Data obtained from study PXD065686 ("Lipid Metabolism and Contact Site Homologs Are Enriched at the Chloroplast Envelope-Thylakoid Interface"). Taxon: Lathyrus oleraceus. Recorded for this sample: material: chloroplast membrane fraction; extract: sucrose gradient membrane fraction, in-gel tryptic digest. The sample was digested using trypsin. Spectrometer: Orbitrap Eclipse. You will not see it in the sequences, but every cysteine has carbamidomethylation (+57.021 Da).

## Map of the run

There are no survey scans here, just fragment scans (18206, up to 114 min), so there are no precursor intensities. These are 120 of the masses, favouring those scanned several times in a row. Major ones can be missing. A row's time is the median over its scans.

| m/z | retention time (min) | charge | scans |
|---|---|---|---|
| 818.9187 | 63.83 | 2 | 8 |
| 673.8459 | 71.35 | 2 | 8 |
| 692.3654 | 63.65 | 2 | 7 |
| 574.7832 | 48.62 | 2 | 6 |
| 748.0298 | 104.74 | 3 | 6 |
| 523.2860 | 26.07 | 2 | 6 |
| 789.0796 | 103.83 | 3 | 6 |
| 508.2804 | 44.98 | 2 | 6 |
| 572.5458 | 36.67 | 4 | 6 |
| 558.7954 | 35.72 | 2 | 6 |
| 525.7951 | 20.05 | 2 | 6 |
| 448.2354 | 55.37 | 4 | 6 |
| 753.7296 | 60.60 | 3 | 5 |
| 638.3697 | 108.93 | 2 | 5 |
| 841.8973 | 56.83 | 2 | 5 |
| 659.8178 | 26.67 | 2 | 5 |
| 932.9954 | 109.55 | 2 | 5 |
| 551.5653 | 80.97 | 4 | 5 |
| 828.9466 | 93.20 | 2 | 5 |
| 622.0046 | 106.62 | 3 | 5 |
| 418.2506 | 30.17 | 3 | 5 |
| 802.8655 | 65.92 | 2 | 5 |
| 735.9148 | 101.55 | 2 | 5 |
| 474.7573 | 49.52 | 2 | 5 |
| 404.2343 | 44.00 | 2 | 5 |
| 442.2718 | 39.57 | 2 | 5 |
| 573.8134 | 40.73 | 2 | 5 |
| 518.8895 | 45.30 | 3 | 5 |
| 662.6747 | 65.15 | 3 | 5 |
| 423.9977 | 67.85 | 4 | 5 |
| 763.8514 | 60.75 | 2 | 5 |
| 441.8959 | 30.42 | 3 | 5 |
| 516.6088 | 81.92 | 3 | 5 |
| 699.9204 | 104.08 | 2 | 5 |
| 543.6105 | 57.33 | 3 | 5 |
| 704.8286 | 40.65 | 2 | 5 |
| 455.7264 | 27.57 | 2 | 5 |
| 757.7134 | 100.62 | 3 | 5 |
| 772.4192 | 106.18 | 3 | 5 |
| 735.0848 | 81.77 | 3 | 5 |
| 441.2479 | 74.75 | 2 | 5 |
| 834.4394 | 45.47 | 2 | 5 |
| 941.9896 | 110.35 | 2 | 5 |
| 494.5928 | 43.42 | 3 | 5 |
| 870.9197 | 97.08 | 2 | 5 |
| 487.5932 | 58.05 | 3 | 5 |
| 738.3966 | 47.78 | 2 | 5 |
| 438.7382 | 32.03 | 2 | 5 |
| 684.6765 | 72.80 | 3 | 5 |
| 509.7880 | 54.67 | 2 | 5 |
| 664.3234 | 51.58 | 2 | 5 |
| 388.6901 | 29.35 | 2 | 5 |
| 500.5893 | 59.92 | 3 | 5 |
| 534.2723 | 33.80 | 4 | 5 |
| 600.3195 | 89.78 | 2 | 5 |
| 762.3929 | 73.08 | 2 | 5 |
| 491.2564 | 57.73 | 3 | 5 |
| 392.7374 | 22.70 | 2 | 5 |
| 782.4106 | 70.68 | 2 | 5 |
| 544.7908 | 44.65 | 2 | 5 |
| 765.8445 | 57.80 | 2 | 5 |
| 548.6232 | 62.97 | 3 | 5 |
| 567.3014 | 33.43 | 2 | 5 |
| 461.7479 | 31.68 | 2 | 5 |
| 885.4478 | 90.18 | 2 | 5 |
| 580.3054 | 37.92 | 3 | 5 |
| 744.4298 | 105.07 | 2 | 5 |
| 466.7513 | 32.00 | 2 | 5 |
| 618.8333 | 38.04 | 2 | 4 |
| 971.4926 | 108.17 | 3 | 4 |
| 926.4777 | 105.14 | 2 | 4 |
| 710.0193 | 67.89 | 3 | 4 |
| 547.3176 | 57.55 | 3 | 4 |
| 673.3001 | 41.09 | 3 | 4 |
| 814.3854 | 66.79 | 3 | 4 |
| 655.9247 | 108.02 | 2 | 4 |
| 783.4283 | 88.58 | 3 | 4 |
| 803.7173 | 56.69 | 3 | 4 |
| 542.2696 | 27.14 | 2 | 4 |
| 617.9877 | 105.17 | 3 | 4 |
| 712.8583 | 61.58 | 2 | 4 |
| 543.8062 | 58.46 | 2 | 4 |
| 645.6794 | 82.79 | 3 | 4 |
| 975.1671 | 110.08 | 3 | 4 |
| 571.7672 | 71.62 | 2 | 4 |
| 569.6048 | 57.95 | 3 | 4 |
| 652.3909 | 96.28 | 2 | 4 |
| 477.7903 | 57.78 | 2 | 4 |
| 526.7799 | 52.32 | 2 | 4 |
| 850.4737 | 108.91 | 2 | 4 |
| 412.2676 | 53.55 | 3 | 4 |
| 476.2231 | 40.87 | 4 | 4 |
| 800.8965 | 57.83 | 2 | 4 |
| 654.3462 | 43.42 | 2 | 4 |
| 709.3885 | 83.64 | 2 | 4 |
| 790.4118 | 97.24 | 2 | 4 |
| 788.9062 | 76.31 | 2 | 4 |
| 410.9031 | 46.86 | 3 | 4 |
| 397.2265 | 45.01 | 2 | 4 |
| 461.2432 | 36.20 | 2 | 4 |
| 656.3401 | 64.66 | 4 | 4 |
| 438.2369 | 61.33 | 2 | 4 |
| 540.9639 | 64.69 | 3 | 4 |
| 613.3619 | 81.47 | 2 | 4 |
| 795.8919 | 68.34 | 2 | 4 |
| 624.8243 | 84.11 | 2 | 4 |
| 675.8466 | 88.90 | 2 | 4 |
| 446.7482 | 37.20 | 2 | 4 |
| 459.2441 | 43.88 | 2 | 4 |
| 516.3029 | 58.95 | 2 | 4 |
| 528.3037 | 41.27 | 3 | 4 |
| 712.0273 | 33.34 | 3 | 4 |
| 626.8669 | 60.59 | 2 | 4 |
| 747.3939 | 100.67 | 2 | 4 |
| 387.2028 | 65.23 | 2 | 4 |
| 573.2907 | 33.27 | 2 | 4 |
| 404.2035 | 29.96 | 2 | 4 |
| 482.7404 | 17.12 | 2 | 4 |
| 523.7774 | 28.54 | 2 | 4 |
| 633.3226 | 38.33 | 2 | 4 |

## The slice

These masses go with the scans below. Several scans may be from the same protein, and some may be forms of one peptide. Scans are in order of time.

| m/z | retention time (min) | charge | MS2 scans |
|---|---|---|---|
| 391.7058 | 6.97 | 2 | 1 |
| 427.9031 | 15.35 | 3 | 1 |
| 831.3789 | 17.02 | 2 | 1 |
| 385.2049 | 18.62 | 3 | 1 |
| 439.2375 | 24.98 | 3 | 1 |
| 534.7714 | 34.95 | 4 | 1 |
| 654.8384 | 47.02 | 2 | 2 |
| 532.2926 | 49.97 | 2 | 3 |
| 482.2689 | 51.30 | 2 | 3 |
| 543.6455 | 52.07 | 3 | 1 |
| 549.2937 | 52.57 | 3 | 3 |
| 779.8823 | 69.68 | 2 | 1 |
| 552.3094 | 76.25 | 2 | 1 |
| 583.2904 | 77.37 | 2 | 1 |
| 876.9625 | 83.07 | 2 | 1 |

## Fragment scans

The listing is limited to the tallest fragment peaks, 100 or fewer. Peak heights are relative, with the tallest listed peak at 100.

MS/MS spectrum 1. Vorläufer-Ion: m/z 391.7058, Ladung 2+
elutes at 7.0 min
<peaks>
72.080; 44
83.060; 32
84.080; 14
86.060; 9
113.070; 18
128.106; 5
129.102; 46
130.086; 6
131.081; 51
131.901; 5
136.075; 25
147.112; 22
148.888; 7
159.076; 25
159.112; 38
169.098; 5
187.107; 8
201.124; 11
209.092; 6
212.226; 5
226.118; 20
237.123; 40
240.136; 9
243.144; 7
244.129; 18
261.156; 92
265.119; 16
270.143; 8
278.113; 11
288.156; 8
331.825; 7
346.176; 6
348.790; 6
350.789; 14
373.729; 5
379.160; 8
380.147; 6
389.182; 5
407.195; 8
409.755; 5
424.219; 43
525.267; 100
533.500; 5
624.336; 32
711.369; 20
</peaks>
Peak annotations:
  72.08 immonium V
  84.08 immonium K-NH3
  129.10 y1-H2O
  130.09 y1-NH3
  131.08 a2
  136.08 immonium Y
  147.11 y1
  159.08 b2
  159.11 int SV-CO
  169.10 int SV-H2O
  187.11 int SV
  201.12 int VT
  237.12 int TY-CO
  240.14 b3-H2O
  243.14 y2-H2O
  244.13 y2-NH3
  261.16 y2
  265.12 int TY
  270.14 int SVT-H2O
  278.11 int YN
  288.16 int SVT
  379.16 int TYN
  407.20 y3-NH3
  424.22 y3
  525.27 y4
  624.34 y5
  711.37 y6
Candidate: ASVTYNK (very strong, 99%)
Source protein: Protein TRIGALACTOSYLDIACYLGLYCEROL 4, chloroplastic (KIW84_046252, A0A9D5AVA2)

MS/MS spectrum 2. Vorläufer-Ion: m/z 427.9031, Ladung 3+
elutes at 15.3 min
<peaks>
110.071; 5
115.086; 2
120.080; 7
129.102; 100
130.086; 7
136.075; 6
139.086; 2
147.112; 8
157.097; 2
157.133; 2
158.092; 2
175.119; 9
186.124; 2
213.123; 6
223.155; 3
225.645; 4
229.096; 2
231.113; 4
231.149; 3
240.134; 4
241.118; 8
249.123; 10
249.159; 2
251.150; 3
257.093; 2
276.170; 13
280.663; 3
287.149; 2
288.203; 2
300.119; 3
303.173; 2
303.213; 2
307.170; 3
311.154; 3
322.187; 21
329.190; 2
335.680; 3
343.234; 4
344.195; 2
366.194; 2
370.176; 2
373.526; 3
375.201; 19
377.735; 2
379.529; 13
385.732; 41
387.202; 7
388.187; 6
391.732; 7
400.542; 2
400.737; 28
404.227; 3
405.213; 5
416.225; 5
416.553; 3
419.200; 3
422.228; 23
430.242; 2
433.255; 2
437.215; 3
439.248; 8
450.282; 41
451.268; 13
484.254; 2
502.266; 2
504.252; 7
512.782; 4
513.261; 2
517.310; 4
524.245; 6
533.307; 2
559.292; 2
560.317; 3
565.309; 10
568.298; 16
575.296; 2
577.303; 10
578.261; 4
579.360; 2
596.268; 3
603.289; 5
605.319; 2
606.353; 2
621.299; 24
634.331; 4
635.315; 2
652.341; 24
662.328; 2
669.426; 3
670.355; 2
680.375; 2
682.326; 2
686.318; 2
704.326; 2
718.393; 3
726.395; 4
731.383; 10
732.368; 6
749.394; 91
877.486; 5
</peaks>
Peak annotations:
  120.08 immonium F
  129.10 y1-H2O
  130.09 y1-NH3
  147.11 y1
  225.65 y3++
  240.13 b2-H2O
  241.12 b2-NH3
  276.17 int FK
  300.12 int PSD
  303.21 y2
  307.17 b5-NH3++
  366.19 y6-H2O++
  375.20 y6++
  387.20 b3-H2O
  388.19 b3-NH3
  405.21 b3
  422.23 prec-NH3+++
  430.24 y7-H2O++
  433.26 y3-NH3
  439.25 y7++
  450.28 y3
  502.27 int EFKP
  512.78 y8++
  533.31 b4
  559.29 b9-H2O++
  565.31 y4
  568.30 b9++
  577.30 y9++
  603.29 int PSDFR
  634.33 y5-H2O
  635.32 y5-NH3
  652.34 y5
  731.38 y6-H2O
  732.37 y6-NH3
  749.39 y6
  877.49 y7
Candidate: KEFKPSDFRK (very strong, 99%)
Source protein: Large ribosomal subunit protein uL29c (KIW84_071468, A0A9D4ZW27)

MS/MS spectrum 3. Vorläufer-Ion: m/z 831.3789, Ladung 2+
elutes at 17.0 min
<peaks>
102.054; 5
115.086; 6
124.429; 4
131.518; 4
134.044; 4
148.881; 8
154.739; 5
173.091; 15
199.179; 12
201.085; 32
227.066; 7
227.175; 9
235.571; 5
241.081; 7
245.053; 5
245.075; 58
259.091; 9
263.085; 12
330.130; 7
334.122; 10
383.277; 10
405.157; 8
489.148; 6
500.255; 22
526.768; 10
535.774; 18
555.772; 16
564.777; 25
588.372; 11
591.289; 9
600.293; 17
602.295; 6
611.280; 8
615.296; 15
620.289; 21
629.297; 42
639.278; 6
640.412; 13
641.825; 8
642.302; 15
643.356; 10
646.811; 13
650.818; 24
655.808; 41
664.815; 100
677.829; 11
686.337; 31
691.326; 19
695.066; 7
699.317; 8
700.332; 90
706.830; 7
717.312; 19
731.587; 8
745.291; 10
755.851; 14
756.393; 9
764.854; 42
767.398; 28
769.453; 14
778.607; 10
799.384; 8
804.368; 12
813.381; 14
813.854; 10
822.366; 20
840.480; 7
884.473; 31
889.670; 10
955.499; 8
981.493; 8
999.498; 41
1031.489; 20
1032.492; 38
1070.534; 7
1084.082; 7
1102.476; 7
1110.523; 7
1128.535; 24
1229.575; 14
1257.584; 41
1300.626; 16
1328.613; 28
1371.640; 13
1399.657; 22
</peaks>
Peak annotations:
  102.05 immonium E
  134.04 y1
  173.09 int EA-CO
  199.18 a2
  201.09 int EA
  227.18 b2
  241.08 int EE-H2O
  245.08 y2-H2O
  259.09 int EE
  263.09 y2
  330.13 int EEA
  334.12 y3
  383.28 b3
  405.16 y4
  500.26 b8++
  555.77 b9-H2O++
  564.78 b9++
  620.29 b10-H2O++
  629.30 b10++
  640.41 b5
  655.81 b11-H2O++
  664.82 b11++
  691.33 b12-H2O++
  700.33 b12++
  755.85 b13-H2O++
  764.85 b13++
  769.45 b6
  822.37 prec-H2O++
  884.47 b7
  981.49 b8-H2O
  999.50 b8
  1110.52 b9-H2O
  1128.54 b9
  1257.58 b10
  1300.63 a11
  1328.61 b11
  1399.66 b12
Candidate: LLRKEEDDEEAAED (very strong, 99%)
Source protein: Large ribosomal subunit protein uL29c (KIW84_071468, A0A9D4ZW27)

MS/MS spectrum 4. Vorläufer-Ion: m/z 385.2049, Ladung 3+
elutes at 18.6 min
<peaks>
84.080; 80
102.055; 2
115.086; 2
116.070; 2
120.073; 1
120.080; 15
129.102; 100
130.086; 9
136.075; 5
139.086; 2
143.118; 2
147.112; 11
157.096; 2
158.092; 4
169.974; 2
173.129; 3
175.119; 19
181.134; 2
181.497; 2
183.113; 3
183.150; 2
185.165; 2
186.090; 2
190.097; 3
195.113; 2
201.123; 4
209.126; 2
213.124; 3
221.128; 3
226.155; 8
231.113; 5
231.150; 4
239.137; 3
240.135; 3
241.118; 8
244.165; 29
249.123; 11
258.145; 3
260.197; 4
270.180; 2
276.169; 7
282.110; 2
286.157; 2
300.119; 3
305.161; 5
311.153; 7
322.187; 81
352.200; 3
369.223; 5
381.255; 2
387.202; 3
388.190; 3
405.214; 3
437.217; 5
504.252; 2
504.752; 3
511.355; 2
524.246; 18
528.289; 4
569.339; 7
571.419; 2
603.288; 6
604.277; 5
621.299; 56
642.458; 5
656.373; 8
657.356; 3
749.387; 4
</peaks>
Relative to scan 2, the neutral mass is about 128.09 Da lighter. Recurring here: that scan's b3. Shifted by that mass: that scan's y2 to 175.12 (y1 here), y3 to 322.19 (y2 here), y4 to 437.22 (y3 here), y5 to 524.25 (y4 here), y6 to 621.30 (y5 here).
Peak annotations:
  84.08 immonium K-NH3
  102.06 immonium E
  120.08 immonium F
  158.09 y1-NH3
  175.12 y1
  226.16 int KP
  240.14 b2-H2O
  241.12 b2-NH3
  258.15 b2
  276.17 int FK
  282.11 int PSD-H2O
  300.12 int PSD
  305.16 y2-NH3
  311.15 y5++
  322.19 y2
  387.20 b3-H2O
  388.19 b3-NH3
  405.21 b3
  437.22 y3
  504.25 y8-H2O++
  524.25 y4
  603.29 y5-H2O
  604.28 y5-NH3
  621.30 y5
  749.39 y6
Candidate: KEFKPSDFR (very strong, 99%)
Source protein: Large ribosomal subunit protein uL29c (KIW84_071468, A0A9D4ZW27)

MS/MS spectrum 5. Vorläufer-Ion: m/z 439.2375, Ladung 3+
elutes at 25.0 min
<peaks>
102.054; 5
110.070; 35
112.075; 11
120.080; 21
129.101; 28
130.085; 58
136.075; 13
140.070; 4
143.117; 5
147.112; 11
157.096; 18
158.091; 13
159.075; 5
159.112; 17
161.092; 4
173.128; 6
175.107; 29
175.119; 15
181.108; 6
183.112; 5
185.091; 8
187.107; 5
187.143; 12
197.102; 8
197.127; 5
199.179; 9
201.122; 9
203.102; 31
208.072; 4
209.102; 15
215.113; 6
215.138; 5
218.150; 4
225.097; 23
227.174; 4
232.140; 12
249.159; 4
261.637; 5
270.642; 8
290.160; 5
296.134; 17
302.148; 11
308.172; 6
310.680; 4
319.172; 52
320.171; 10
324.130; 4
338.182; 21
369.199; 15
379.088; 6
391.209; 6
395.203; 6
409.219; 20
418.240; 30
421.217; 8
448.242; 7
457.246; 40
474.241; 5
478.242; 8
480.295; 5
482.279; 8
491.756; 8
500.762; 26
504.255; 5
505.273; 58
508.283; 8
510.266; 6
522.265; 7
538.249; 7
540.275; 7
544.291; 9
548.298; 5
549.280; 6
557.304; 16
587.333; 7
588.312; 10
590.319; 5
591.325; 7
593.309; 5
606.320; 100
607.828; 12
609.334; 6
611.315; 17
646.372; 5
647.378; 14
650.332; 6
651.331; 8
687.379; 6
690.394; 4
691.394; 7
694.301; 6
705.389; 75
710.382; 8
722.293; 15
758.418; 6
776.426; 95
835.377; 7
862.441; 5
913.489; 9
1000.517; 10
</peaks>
Peak annotations:
  110.07 immonium H
  158.09 y1-NH3
  159.11 int SV-CO
  173.13 int LS-CO
  175.11 a2
  175.12 y1
  181.11 int HA-CO
  183.11 int LS-H2O
  185.09 b2-H2O
  187.11 int SV
  187.14 int TL-CO
  197.10 int SH-CO
  197.13 int TL-H2O
  201.12 int LS
  203.10 b2
  209.10 int HA
  215.11 y2-NH3
  215.14 int TL
  225.10 int SH
  232.14 y2
  261.64 b5-H2O++
  270.64 b5++
  296.13 int SHA
  302.15 y3-NH3
  308.17 int HAV
  319.17 y3
  320.17 int LSH-H2O
  338.18 int LSH
  395.20 int SHAV
  409.22 int LSHA
  418.24 y4
  448.24 y9-H2O++
  457.25 y9++
  491.76 y10-H2O++
  500.76 y10++
  505.27 y5
  522.27 b5-H2O
  540.28 b5
  548.30 y11-H2O++
  557.30 y11++
  588.31 y6-H2O
  593.31 b6-H2O
  606.32 y6
  607.83 y12++
  611.32 b6
  687.38 y7-H2O
  705.39 y7
  710.38 b7
  758.42 y8-H2O
  776.43 y8
  913.49 y9
  1000.52 y10
Candidate: TTLSHAVTSVSGR (very strong, 99%)
Source protein: peptidylprolyl isomerase (KIW84_020261, A0A9D5B8B1)

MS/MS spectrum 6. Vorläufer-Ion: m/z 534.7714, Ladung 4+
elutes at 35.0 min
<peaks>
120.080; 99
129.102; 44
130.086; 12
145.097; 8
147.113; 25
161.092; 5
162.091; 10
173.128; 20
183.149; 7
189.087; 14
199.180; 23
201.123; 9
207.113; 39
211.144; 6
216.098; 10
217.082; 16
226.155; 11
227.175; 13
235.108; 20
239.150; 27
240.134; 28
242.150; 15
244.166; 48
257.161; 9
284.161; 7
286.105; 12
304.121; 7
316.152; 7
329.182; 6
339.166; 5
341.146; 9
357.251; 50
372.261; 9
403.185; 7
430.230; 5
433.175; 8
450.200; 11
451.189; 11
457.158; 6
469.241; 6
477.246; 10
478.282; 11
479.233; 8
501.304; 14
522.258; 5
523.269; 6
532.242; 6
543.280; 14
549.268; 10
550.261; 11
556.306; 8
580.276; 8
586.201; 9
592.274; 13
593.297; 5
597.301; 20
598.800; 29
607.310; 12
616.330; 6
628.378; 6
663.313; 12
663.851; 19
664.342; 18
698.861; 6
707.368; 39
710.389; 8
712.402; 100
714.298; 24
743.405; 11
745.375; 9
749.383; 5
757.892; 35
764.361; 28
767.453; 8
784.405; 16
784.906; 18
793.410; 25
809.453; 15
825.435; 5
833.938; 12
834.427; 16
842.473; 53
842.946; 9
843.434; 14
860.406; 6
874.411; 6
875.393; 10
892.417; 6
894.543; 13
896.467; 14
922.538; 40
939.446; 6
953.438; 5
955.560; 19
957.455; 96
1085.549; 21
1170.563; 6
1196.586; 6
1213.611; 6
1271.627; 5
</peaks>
Peak annotations: none
Candidate: none found
Some peaks fit a peptide that may have been co-isolated: FSSQVATSIQKPDEDEKPK [z=4] - y1 147.11, b2 235.11, y2 244.17, y3 372.26, b4 450.20, y4 501.30, b5 549.27, y5 616.33, y6 745.38, y8 957.46, y9 1085.55, y10 1213.61

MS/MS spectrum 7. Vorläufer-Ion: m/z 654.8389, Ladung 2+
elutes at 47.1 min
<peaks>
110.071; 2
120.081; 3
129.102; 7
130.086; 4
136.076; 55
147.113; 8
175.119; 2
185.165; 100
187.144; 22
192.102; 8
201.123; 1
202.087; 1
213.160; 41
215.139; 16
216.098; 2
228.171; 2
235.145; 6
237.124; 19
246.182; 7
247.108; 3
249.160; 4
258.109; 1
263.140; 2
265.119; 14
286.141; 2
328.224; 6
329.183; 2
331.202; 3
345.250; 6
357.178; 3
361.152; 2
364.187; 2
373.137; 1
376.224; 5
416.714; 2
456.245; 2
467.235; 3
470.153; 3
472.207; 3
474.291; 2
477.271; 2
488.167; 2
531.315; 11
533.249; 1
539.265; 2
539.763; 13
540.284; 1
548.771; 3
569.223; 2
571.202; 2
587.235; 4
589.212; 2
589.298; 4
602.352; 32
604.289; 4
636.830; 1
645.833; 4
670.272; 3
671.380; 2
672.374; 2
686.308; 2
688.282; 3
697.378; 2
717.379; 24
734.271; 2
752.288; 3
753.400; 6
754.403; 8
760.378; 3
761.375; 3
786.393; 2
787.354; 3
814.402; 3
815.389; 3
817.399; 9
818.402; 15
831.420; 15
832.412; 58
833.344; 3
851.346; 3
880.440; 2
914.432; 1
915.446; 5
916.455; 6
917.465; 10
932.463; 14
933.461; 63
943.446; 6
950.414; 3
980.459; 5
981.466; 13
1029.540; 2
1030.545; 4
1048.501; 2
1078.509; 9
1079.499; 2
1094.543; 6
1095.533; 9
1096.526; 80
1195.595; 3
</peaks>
Peak annotations: none
Candidate: unassigned

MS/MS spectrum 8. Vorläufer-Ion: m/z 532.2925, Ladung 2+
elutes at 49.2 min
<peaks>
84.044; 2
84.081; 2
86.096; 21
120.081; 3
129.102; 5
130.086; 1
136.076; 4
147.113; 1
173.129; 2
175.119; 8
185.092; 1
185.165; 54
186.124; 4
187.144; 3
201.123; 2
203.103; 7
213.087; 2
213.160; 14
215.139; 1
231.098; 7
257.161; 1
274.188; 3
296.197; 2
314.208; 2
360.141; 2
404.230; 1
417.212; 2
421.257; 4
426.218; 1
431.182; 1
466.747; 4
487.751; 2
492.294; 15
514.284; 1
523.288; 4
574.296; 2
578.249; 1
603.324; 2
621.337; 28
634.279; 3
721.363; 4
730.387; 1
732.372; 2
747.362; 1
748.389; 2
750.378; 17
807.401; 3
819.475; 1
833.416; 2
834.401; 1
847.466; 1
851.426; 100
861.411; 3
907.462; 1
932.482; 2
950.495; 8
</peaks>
Peak annotations:
  84.04 immonium E-H2O
  86.10 immonium L/I
  120.08 immonium F
  173.13 int VT-CO
  175.12 y1
  185.17 a2
  201.12 int VT
  203.10 int TE-CO
  213.09 int TE-H2O
  213.16 b2
  231.10 int TE
  257.16 y2-NH3
  274.19 y2
  296.20 b3-H2O
  314.21 b3
  360.14 int TEE
  404.23 y3-NH3
  417.21 y7-H2O++
  421.26 y3
  426.22 y7++
  466.75 y8-H2O++
  492.29 y4
  523.29 prec-H2O++
  603.32 y5-H2O
  621.34 y5
  732.37 y6-H2O
  750.38 y6
  833.42 y7-H2O
  834.40 y7-NH3
  851.43 y7
  932.48 y8-H2O
  950.50 y8
Candidate: LVTEEAFVR (very strong, 99%)
Source protein: Uncharacterized protein (KIW84_015818, A0A9D5H117)

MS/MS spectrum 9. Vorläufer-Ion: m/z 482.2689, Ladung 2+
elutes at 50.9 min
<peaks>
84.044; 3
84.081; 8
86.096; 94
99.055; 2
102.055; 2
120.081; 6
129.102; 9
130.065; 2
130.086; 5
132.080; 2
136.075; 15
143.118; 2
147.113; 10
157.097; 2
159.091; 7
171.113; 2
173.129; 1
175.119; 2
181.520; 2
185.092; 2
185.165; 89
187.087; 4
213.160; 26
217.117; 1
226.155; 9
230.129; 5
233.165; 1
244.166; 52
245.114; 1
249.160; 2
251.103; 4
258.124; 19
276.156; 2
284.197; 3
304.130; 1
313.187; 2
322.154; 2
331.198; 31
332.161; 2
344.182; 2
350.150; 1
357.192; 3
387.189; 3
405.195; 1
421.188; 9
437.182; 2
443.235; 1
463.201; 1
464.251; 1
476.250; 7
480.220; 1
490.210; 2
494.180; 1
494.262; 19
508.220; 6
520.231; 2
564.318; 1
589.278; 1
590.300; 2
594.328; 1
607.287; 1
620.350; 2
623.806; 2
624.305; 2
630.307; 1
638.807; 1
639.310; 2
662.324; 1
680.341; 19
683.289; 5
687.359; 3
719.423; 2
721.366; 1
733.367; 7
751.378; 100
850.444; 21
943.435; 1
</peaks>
Peak annotations:
  84.08 immonium K-NH3
  86.10 immonium L/I
  129.10 y1-H2O
  130.09 y1-NH3
  136.08 immonium Y
  143.12 int VA-CO
  147.11 y1
  157.10 int SP-CO
  159.09 immonium W
  171.11 int VA
  185.09 int SP
  185.17 a2
  213.16 b2
  226.16 y2-H2O
  230.13 int AW-CO
  244.17 y2
  251.10 int YS
  258.12 int AW
  284.20 b3
  313.19 y3-H2O
  322.15 int WY-CO
  331.20 y3
  332.16 y5-NH3++
  350.15 int WY
  357.19 int VAW
  421.19 int AWY
  437.18 int WYS
  476.25 y4-H2O
  494.26 y4
  508.22 int AWYS
  662.32 y5-H2O
  680.34 y5
  733.37 y6-H2O
  751.38 y6
  850.44 y7
Candidate: IVAWYSPK (very strong, 99%)
Source protein: Protein TRIGALACTOSYLDIACYLGLYCEROL 4, chloroplastic (KIW84_046252, A0A9D5AVA2)

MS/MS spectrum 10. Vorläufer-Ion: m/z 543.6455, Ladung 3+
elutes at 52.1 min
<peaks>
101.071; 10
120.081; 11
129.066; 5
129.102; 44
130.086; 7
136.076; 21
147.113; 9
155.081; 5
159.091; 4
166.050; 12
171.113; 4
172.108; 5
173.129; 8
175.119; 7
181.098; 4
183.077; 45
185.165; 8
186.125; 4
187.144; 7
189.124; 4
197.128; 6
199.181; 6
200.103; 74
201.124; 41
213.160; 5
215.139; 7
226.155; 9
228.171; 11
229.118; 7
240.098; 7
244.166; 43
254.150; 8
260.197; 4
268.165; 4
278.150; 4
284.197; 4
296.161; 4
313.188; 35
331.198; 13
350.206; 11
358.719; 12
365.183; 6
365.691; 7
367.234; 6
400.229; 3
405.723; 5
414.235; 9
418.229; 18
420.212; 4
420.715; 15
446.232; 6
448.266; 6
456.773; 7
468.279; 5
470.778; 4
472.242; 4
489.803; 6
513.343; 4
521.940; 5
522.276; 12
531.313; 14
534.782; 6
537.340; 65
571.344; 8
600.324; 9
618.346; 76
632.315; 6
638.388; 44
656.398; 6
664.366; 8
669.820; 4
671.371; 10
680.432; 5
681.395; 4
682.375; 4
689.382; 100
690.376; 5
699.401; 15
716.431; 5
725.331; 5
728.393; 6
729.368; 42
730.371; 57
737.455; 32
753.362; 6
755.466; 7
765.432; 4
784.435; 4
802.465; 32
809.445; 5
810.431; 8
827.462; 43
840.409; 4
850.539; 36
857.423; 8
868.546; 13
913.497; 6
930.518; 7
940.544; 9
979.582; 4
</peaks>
Peak annotations:
  101.07 immonium Q
  129.10 y1-H2O
  130.09 y1-NH3
  147.11 y1
  226.16 y2-H2O
  228.17 b2
  244.17 y2
  313.19 y3-H2O
  331.20 y3
  350.21 b6++
  405.72 b7-NH3++
  414.24 b7++
  418.23 y4
  470.78 b8++
  472.24 int LTEQ
  531.31 y5
  571.34 b5
  618.35 y6
  671.37 y7-H2O
  681.40 b6-H2O
  682.38 b6-NH3
  689.38 y7
  699.40 b6
  765.43 y14++
  802.47 y8
  809.45 b7-H2O
  810.43 b7-NH3
  827.46 b7
  913.50 y9-NH3
  930.52 y9
  940.54 b8
Candidate: VKLTEQQLASLSSPK (very strong, 99%)
Source protein: peptidylprolyl isomerase (KIW84_020261, A0A9D5B8B1)

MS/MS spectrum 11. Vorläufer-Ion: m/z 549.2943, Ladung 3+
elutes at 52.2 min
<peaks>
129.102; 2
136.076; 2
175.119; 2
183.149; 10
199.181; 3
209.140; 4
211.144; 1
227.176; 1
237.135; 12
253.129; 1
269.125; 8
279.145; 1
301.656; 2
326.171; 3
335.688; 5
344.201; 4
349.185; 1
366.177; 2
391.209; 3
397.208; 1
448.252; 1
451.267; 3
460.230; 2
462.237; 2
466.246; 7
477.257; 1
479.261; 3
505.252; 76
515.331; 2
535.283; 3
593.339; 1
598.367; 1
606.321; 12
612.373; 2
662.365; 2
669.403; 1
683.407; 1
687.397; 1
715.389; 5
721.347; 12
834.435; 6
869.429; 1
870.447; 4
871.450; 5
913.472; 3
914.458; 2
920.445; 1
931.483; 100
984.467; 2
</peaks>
Peak annotations:
  175.12 y1
  183.15 int PI-CO
  209.14 a2
  211.14 int PI
  237.14 b2
  253.13 b5++
  269.13 int PGN
  301.66 b6++
  326.17 int PLD
  349.19 y3
  366.18 int PGNP
  391.21 b4
  397.21 int PLDA
  448.25 y4
  466.25 y9++
  477.26 a5
  479.26 int PGNPI
  505.25 b5
  535.28 y5
  606.32 y6
  687.40 a7
  715.39 b7
  721.35 y7
  834.44 y8
  913.47 y9-H2O
  914.46 y9-NH3
  931.48 y9
Candidate: HVPGNPIPLDASVSSR (very strong, 99%)
Source protein: Protein TRIGALACTOSYLDIACYLGLYCEROL 4, chloroplastic (KIW84_046252, A0A9D5AVA2)
Looks chimeric with: KQELLAQTAM[Oxidation]LQVR [z=3] - y4 515.33, b5 612.37, y5 662.37, b6 683.41

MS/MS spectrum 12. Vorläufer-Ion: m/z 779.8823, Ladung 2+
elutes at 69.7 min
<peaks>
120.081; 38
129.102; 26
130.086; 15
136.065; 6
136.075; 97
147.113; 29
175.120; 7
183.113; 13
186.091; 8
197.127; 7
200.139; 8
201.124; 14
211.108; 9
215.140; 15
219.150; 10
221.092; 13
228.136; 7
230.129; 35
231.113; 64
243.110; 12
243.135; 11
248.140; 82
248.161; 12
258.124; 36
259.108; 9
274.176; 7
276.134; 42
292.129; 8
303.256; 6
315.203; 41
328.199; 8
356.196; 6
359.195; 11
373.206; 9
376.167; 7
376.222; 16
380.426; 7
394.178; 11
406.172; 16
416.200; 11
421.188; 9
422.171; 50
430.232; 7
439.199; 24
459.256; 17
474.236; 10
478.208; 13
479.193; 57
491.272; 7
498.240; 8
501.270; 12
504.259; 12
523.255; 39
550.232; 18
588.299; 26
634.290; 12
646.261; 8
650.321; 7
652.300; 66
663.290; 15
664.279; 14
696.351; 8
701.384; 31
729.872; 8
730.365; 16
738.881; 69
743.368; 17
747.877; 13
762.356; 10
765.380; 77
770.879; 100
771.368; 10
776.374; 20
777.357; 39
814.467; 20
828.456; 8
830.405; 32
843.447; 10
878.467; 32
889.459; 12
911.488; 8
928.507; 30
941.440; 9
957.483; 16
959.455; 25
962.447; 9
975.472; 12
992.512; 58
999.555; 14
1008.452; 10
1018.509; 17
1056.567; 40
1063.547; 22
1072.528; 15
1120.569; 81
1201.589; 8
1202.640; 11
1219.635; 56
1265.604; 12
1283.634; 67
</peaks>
Peak annotations:
  120.08 immonium F
  129.10 y1-H2O
  130.09 y1-NH3
  136.08 immonium Y
  147.11 y1
  200.14 int NL-CO
  215.14 int LE-CO
  221.09 int YG
  228.14 int NL
  243.11 int GAN
  243.14 int LE
  248.14 a2
  248.16 y2
  258.12 b2-H2O
  259.11 b2-NH3
  276.13 b2
  292.13 int YGA
  356.20 int GANL
  359.20 y3-NH3
  376.22 y3
  406.17 int YGAN
  421.19 b3-H2O
  422.17 b3-NH3
  439.20 b3
  459.26 y4-CH4SO
  478.21 b4-H2O
  479.19 b4-NH3
  523.26 y4
  550.23 b5-NH3
  588.30 y5-CH4SO
  634.29 y5-H2O
  652.30 y5
  663.29 b6-H2O
  664.28 b6-NH3
  701.38 y6-CH4SO
  765.38 y6
  770.88 prec-H2O++
  771.37 prec-NH3++
  776.37 b7-H2O
  777.36 b7-NH3
  814.47 y7-CH4SO
  878.47 y7
  889.46 b8-H2O
  928.51 y8-CH4SO
  992.51 y8
  999.56 y9-CH4SO
  1018.51 b9-H2O
  1056.57 y10-CH4SO
  1063.55 y9
  1120.57 y10
  1219.64 y11-CH4SO
  1283.63 y11
Candidate: QFYGANLLEM[Oxidation]QTK (very strong, 99%)
Source protein: peptidylprolyl isomerase (KIW84_020261, A0A9D5B8B1)

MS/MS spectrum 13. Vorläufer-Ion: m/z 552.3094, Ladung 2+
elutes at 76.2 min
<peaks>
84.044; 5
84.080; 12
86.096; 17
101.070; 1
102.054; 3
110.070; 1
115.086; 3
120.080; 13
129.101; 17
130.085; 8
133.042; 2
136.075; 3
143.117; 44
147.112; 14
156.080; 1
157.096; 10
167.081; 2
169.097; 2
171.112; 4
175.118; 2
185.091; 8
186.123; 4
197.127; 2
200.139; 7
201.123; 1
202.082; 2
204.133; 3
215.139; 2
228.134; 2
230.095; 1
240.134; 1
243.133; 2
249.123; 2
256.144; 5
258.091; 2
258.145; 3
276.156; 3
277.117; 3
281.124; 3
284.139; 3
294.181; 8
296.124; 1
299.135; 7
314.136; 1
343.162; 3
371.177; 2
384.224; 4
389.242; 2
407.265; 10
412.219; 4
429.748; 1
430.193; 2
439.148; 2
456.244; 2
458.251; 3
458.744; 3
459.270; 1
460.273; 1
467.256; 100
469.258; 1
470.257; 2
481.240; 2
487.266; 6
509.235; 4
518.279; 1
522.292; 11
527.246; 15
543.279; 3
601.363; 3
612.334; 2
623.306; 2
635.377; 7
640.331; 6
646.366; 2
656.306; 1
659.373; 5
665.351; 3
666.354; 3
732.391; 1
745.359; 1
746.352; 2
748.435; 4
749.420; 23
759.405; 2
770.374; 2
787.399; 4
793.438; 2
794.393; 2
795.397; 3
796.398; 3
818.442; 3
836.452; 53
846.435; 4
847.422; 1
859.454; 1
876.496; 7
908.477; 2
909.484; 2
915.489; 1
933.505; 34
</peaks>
Peak annotations:
  84.08 immonium K-NH3
  86.10 immonium L/I
  120.08 immonium F
  129.10 y1-H2O
  130.09 y1-NH3
  143.12 a2
  147.11 y1
  157.10 int PS-CO
  167.08 int PS-H2O
  171.11 b2
  185.09 int PS
  200.14 int NI-CO
  202.08 int SN
  228.13 int NI
  281.12 int PSN-H2O
  294.18 y2
  299.14 int PSN
  343.16 int NID
  407.27 y3
  412.22 int IPSN
  430.19 int SNID
  456.24 int NIDL
  458.25 y8-H2O++
  458.74 y8-NH3++
  467.26 y8++
  522.29 y4
  527.25 int PSNID
  635.38 y5
  640.33 int PSNIDL
  732.39 y6-NH3
  749.42 y6
  818.44 y7-H2O
  836.45 y7
  915.49 y8-H2O
  933.51 y8
Candidate: GIPSNIDLFK (very strong, 99%)
Source protein: Uncharacterized protein (KIW84_015818, A0A9D5H117)

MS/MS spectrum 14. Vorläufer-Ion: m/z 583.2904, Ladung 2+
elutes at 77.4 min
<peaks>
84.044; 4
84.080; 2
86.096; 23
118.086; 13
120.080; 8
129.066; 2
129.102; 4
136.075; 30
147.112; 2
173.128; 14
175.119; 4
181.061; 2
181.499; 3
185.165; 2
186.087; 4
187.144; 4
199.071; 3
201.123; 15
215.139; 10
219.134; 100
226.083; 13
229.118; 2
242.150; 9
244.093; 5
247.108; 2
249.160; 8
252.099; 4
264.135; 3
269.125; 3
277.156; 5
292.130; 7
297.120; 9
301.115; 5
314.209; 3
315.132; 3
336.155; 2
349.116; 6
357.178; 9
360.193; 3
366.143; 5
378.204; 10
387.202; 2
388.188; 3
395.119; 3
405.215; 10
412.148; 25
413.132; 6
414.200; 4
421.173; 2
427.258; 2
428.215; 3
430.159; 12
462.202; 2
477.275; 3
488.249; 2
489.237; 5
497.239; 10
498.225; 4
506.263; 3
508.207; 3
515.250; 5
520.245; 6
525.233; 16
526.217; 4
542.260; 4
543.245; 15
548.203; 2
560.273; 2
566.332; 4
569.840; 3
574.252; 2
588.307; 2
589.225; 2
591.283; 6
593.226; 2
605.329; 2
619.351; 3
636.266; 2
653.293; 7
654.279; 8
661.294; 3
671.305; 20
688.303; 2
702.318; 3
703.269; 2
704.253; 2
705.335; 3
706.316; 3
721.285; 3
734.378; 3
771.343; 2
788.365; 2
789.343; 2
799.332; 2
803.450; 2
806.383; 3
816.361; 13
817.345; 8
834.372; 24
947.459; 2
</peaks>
Peak annotations:
  84.04 immonium E-H2O
  86.10 immonium L/I
  118.09 y1
  136.08 immonium Y
  186.09 int NA
  187.14 int IT-CO
  201.12 y2-H2O
  215.14 int IT
  219.13 y2
  226.08 b2-H2O
  229.12 int DI
  242.15 int IQ
  244.09 b2
  249.16 int YI-CO
  264.14 int QY-CO
  277.16 int YI
  292.13 int QY
  297.12 b3-H2O
  301.12 int NAD
  314.21 y3-H2O
  315.13 b3
  357.18 int DIQ
  360.19 int YIT-H2O
  378.20 int YIT
  405.22 int IQY
  412.15 b4-H2O
  413.13 b4-NH3
  414.20 int NADI
  428.22 int ADIQ
  430.16 b4
  477.28 y4-H2O
  506.26 int QYIT
  515.25 a5
  520.25 int DIQY
  525.23 b5-H2O
  526.22 b5-NH3
  543.25 b5
  605.33 y5-H2O
  653.29 b6-H2O
  654.28 b6-NH3
  671.31 b6
  816.36 b7-H2O
  817.35 b7-NH3
  834.37 b7
  947.46 b8
Candidate: ENADIQYITV (very strong, 99%)
Source protein: peptidylprolyl isomerase (KIW84_020261, A0A9D5B8B1)

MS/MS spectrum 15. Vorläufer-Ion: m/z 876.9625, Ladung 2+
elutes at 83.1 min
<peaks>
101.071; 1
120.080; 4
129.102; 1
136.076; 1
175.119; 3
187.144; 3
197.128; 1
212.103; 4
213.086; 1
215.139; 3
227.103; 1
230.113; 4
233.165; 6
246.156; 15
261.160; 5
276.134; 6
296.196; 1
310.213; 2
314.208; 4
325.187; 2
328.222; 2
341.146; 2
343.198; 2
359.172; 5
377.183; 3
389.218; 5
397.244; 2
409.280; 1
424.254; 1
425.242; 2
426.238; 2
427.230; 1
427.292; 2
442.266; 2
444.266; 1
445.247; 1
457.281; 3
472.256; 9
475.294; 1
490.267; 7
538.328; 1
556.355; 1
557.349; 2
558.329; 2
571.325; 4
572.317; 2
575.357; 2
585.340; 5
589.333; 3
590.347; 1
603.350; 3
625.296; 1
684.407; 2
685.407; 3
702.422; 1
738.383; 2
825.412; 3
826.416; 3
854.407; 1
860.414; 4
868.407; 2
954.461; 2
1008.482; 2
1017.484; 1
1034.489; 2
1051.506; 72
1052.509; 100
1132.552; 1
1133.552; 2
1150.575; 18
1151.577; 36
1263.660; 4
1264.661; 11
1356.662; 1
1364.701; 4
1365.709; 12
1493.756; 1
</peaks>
Peak annotations:
  101.07 immonium Q
  120.08 immonium F
  136.08 immonium Y
  175.12 y1
  187.14 int TL-CO
  197.13 int VP
  212.10 int QT-H2O
  215.14 int TL
  227.10 int PE
  230.11 int QT
  233.17 a2
  246.16 y2
  261.16 b2
  276.13 int FQ
  296.20 int TLV-H2O
  310.21 int LVP
  314.21 int TLV
  325.19 int QTL-H2O
  343.20 int QTL
  359.17 int FQT-H2O
  377.18 int FQT
  389.22 b3
  442.27 int QTLV
  472.26 b4-H2O
  490.27 b4
  575.36 a5
  585.34 b5-H2O
  603.35 b5
  625.30 y5
  684.41 b6-H2O
  702.42 b6
  825.41 y7
  826.42 y7 isotope
  954.46 y8
  1034.49 y9-NH3
  1051.51 y9
  1133.55 y10-NH3
  1150.58 y10
  1263.66 y11
  1364.70 y12
Candidate: IFQTLVPETVYTDAR (very strong, 99%)
Source protein: Uncharacterized protein (KIW84_015818, A0A9D5H117)

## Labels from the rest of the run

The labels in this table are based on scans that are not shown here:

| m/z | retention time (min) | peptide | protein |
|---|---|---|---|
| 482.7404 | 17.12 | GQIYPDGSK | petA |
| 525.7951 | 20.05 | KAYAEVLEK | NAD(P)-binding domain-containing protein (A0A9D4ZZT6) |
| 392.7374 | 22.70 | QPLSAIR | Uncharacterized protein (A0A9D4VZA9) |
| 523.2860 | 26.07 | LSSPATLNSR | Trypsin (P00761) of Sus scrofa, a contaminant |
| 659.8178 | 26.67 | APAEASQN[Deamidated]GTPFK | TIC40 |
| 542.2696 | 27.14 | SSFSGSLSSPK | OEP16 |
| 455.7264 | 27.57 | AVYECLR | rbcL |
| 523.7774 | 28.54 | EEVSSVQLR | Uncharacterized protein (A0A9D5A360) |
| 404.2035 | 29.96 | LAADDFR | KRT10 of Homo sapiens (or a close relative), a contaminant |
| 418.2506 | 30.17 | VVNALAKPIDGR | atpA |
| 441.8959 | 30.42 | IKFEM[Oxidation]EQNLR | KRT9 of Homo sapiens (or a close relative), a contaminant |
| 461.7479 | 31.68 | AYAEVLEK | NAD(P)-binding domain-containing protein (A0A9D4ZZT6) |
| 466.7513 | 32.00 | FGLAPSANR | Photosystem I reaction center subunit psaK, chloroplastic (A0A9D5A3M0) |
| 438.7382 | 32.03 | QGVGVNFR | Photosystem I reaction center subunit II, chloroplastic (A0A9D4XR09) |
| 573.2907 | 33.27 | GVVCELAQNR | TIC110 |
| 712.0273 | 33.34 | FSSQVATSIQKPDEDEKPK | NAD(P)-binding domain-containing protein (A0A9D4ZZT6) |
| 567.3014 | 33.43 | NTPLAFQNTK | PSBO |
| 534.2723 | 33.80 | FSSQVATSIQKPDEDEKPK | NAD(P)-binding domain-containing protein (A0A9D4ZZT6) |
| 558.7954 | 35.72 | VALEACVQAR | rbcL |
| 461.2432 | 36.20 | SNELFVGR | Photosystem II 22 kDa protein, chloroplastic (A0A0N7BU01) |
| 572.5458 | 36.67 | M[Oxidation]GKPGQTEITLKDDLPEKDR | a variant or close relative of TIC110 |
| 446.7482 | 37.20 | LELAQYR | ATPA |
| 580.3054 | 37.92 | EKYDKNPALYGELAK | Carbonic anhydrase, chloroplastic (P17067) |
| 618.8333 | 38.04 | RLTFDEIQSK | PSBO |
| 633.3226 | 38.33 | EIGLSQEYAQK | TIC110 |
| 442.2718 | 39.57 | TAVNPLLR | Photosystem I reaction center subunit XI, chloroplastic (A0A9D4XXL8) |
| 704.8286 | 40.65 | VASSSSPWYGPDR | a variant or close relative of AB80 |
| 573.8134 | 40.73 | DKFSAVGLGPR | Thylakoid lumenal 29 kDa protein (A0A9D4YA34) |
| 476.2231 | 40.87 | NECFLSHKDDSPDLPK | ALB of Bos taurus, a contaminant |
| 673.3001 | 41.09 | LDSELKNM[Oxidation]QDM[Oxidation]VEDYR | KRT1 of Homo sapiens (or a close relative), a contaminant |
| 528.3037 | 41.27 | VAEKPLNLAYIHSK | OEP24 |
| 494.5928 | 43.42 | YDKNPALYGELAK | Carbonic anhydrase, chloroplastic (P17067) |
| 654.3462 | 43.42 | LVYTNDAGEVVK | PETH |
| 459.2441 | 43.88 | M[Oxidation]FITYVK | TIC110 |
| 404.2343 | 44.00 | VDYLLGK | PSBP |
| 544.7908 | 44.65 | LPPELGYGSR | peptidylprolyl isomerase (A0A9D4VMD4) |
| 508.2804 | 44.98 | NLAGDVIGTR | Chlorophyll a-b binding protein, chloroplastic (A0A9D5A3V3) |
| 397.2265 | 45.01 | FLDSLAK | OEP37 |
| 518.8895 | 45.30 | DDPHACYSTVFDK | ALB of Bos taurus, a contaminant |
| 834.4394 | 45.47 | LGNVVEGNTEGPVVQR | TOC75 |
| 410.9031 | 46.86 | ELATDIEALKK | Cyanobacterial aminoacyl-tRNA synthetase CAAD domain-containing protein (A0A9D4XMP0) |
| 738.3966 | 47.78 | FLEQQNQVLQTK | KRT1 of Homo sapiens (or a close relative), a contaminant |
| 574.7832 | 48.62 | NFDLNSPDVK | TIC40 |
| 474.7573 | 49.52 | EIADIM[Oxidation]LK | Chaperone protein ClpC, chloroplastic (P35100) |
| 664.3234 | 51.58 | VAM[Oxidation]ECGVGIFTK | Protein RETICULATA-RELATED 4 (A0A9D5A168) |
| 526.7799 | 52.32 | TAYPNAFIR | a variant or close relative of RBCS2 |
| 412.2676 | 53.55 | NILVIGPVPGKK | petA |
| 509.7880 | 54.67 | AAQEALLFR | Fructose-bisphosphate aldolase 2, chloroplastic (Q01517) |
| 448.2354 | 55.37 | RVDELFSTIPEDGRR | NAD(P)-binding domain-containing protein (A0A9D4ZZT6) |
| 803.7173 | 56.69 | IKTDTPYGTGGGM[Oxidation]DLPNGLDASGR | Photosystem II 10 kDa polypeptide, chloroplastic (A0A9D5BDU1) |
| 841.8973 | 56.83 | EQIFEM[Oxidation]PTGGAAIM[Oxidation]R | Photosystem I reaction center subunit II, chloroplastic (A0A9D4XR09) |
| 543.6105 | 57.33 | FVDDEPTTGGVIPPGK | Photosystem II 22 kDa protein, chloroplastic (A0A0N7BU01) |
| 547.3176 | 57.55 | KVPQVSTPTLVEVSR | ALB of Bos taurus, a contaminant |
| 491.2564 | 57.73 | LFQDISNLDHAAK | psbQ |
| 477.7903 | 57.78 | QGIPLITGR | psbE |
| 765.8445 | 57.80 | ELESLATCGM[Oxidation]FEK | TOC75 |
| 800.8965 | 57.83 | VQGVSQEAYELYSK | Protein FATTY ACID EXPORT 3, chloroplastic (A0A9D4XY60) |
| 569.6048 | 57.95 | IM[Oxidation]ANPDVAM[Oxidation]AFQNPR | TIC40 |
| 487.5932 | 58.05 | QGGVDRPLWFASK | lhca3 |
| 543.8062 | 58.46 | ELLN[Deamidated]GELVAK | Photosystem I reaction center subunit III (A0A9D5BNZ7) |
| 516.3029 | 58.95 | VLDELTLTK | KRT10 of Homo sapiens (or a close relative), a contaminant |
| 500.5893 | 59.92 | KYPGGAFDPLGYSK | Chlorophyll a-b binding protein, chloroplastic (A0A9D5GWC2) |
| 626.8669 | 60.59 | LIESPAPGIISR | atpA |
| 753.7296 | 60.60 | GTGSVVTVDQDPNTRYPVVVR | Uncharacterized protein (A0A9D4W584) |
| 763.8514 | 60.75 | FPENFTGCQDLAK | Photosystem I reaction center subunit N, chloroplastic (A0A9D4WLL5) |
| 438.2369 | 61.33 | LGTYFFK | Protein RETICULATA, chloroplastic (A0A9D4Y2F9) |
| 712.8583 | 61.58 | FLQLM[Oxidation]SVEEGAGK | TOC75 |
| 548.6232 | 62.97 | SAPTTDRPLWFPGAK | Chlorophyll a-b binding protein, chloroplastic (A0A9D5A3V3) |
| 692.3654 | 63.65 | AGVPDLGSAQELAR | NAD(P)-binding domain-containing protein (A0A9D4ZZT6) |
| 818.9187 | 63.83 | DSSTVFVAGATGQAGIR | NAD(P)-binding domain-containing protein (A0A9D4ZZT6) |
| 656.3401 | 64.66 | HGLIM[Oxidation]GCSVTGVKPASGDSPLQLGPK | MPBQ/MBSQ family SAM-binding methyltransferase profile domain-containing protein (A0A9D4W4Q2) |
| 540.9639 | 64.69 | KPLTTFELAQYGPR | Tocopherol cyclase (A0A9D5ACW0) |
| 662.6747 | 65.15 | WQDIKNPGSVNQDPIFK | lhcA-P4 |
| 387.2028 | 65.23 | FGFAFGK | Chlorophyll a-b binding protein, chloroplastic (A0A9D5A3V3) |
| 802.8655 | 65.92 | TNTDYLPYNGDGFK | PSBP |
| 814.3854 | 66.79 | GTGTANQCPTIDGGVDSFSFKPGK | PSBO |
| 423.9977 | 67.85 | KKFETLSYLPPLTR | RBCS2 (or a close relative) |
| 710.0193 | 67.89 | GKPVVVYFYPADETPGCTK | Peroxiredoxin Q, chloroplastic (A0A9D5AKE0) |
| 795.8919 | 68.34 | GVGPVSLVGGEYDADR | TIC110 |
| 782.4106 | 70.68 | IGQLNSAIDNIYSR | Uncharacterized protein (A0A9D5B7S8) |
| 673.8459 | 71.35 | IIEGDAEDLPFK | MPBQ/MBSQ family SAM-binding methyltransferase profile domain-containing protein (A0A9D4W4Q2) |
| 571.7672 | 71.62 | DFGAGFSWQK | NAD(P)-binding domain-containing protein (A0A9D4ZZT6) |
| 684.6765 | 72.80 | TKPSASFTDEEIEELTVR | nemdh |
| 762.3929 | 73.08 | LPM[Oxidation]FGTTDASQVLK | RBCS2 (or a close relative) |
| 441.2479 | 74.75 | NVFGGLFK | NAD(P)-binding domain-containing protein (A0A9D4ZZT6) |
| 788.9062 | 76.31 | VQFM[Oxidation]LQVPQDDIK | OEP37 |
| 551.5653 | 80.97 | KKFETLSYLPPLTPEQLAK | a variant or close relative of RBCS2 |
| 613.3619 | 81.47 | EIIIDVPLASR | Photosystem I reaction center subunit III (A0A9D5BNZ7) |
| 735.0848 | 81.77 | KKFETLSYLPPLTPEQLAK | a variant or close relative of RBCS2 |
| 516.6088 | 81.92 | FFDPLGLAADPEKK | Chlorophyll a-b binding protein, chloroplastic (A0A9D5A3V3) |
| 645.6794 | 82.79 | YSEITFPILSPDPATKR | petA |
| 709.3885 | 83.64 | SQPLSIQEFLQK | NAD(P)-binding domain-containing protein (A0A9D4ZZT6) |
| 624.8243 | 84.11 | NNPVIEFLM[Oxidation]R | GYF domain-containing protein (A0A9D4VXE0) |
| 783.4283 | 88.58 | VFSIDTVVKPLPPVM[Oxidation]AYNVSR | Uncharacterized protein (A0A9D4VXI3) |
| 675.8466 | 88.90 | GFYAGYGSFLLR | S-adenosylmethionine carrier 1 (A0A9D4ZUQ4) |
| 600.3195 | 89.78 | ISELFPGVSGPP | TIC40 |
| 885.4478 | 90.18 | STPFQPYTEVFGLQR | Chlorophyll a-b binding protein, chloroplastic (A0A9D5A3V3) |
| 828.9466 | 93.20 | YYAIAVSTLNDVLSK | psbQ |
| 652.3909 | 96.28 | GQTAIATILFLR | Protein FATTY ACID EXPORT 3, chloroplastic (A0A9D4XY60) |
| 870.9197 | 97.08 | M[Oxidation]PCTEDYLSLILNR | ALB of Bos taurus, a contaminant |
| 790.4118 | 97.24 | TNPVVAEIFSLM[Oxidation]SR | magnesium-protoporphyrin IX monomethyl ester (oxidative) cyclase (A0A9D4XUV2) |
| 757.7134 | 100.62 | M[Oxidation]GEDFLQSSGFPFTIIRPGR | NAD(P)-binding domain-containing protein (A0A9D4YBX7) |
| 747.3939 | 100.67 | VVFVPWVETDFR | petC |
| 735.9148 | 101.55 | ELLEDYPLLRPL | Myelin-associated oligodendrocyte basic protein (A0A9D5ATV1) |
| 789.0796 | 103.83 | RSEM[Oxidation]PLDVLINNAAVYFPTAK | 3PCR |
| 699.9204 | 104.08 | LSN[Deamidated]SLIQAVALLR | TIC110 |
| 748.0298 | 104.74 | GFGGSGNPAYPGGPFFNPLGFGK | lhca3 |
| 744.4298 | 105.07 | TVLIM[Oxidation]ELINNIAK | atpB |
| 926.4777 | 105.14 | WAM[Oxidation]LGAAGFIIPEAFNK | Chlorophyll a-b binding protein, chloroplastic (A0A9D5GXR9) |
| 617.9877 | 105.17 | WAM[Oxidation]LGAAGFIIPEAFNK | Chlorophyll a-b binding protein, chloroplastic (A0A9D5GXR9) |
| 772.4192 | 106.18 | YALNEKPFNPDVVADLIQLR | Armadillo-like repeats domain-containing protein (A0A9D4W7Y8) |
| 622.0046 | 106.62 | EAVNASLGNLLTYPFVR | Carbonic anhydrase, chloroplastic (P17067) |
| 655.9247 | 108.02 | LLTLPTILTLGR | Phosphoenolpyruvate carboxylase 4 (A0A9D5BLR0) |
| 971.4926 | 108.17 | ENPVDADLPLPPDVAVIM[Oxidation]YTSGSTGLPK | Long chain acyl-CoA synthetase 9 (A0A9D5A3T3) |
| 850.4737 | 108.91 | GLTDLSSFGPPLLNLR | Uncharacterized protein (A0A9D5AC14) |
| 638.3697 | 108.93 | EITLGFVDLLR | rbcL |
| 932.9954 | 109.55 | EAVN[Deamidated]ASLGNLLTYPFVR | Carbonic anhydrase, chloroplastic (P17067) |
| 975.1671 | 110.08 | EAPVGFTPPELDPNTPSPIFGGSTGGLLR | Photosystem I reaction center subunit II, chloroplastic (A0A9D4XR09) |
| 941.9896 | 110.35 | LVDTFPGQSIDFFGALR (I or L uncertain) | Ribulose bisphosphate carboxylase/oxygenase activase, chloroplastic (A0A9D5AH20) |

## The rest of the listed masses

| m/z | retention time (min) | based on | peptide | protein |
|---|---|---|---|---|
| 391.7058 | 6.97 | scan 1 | ASVTYNK | Protein TRIGALACTOSYLDIACYLGLYCEROL 4, chloroplastic (A0A9D5AVA2) |
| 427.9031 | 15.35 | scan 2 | KEFKPSDFRK | Large ribosomal subunit protein uL29c (A0A9D4ZW27) |
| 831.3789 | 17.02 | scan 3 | LLRKEEDDEEAAED | Large ribosomal subunit protein uL29c (A0A9D4ZW27) |
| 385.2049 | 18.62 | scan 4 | KEFKPSDFR | Large ribosomal subunit protein uL29c (A0A9D4ZW27) |
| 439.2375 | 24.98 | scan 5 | TTLSHAVTSVSGR | peptidylprolyl isomerase (A0A9D5B8B1) |
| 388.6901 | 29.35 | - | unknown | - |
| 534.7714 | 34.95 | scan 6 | unknown | - |
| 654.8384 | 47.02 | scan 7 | unknown | - |
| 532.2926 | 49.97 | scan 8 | LVTEEAFVR | Uncharacterized protein (A0A9D5H117) |
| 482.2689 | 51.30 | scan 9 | IVAWYSPK | Protein TRIGALACTOSYLDIACYLGLYCEROL 4, chloroplastic (A0A9D5AVA2) |
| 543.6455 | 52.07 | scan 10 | VKLTEQQLASLSSPK | peptidylprolyl isomerase (A0A9D5B8B1) |
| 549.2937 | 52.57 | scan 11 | HVPGNPIPLDASVSSR | Protein TRIGALACTOSYLDIACYLGLYCEROL 4, chloroplastic (A0A9D5AVA2) |
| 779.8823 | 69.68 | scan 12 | QFYGANLLEM[Oxidation]QTK | peptidylprolyl isomerase (A0A9D5B8B1) |
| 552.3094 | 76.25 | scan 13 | GIPSNIDLFK | Uncharacterized protein (A0A9D5H117) |
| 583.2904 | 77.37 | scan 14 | ENADIQYITV | peptidylprolyl isomerase (A0A9D5B8B1) |
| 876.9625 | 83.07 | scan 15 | IFQTLVPETVYTDAR | Uncharacterized protein (A0A9D5H117) |

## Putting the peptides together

- Scans 1, 9 and 11: 3 peptides of Protein TRIGALACTOSYLDIACYLGLYCEROL 4, chloroplastic (KIW84_046252, A0A9D5AVA2). These scans cover residues 29-44, 252-258 and 447-454 of its 467 residues.
- Scans 2, 3 and 4: 3 peptides of Large ribosomal subunit protein uL29c (KIW84_071468, A0A9D4ZW27). These scans cover residues 93-102 and 153-166 of its 166 residues.
- Scans 5, 10, 12 and 14: 4 peptides of peptidylprolyl isomerase (KIW84_020261, A0A9D5B8B1). These scans cover residues 160-172, 420-447 and 528-537 of its 537 residues.
- Scans 8, 13 and 15: 3 peptides of Uncharacterized protein (KIW84_015818, A0A9D5H117). These scans cover residues 139-153, 212-220 and 580-589 of its 810 residues.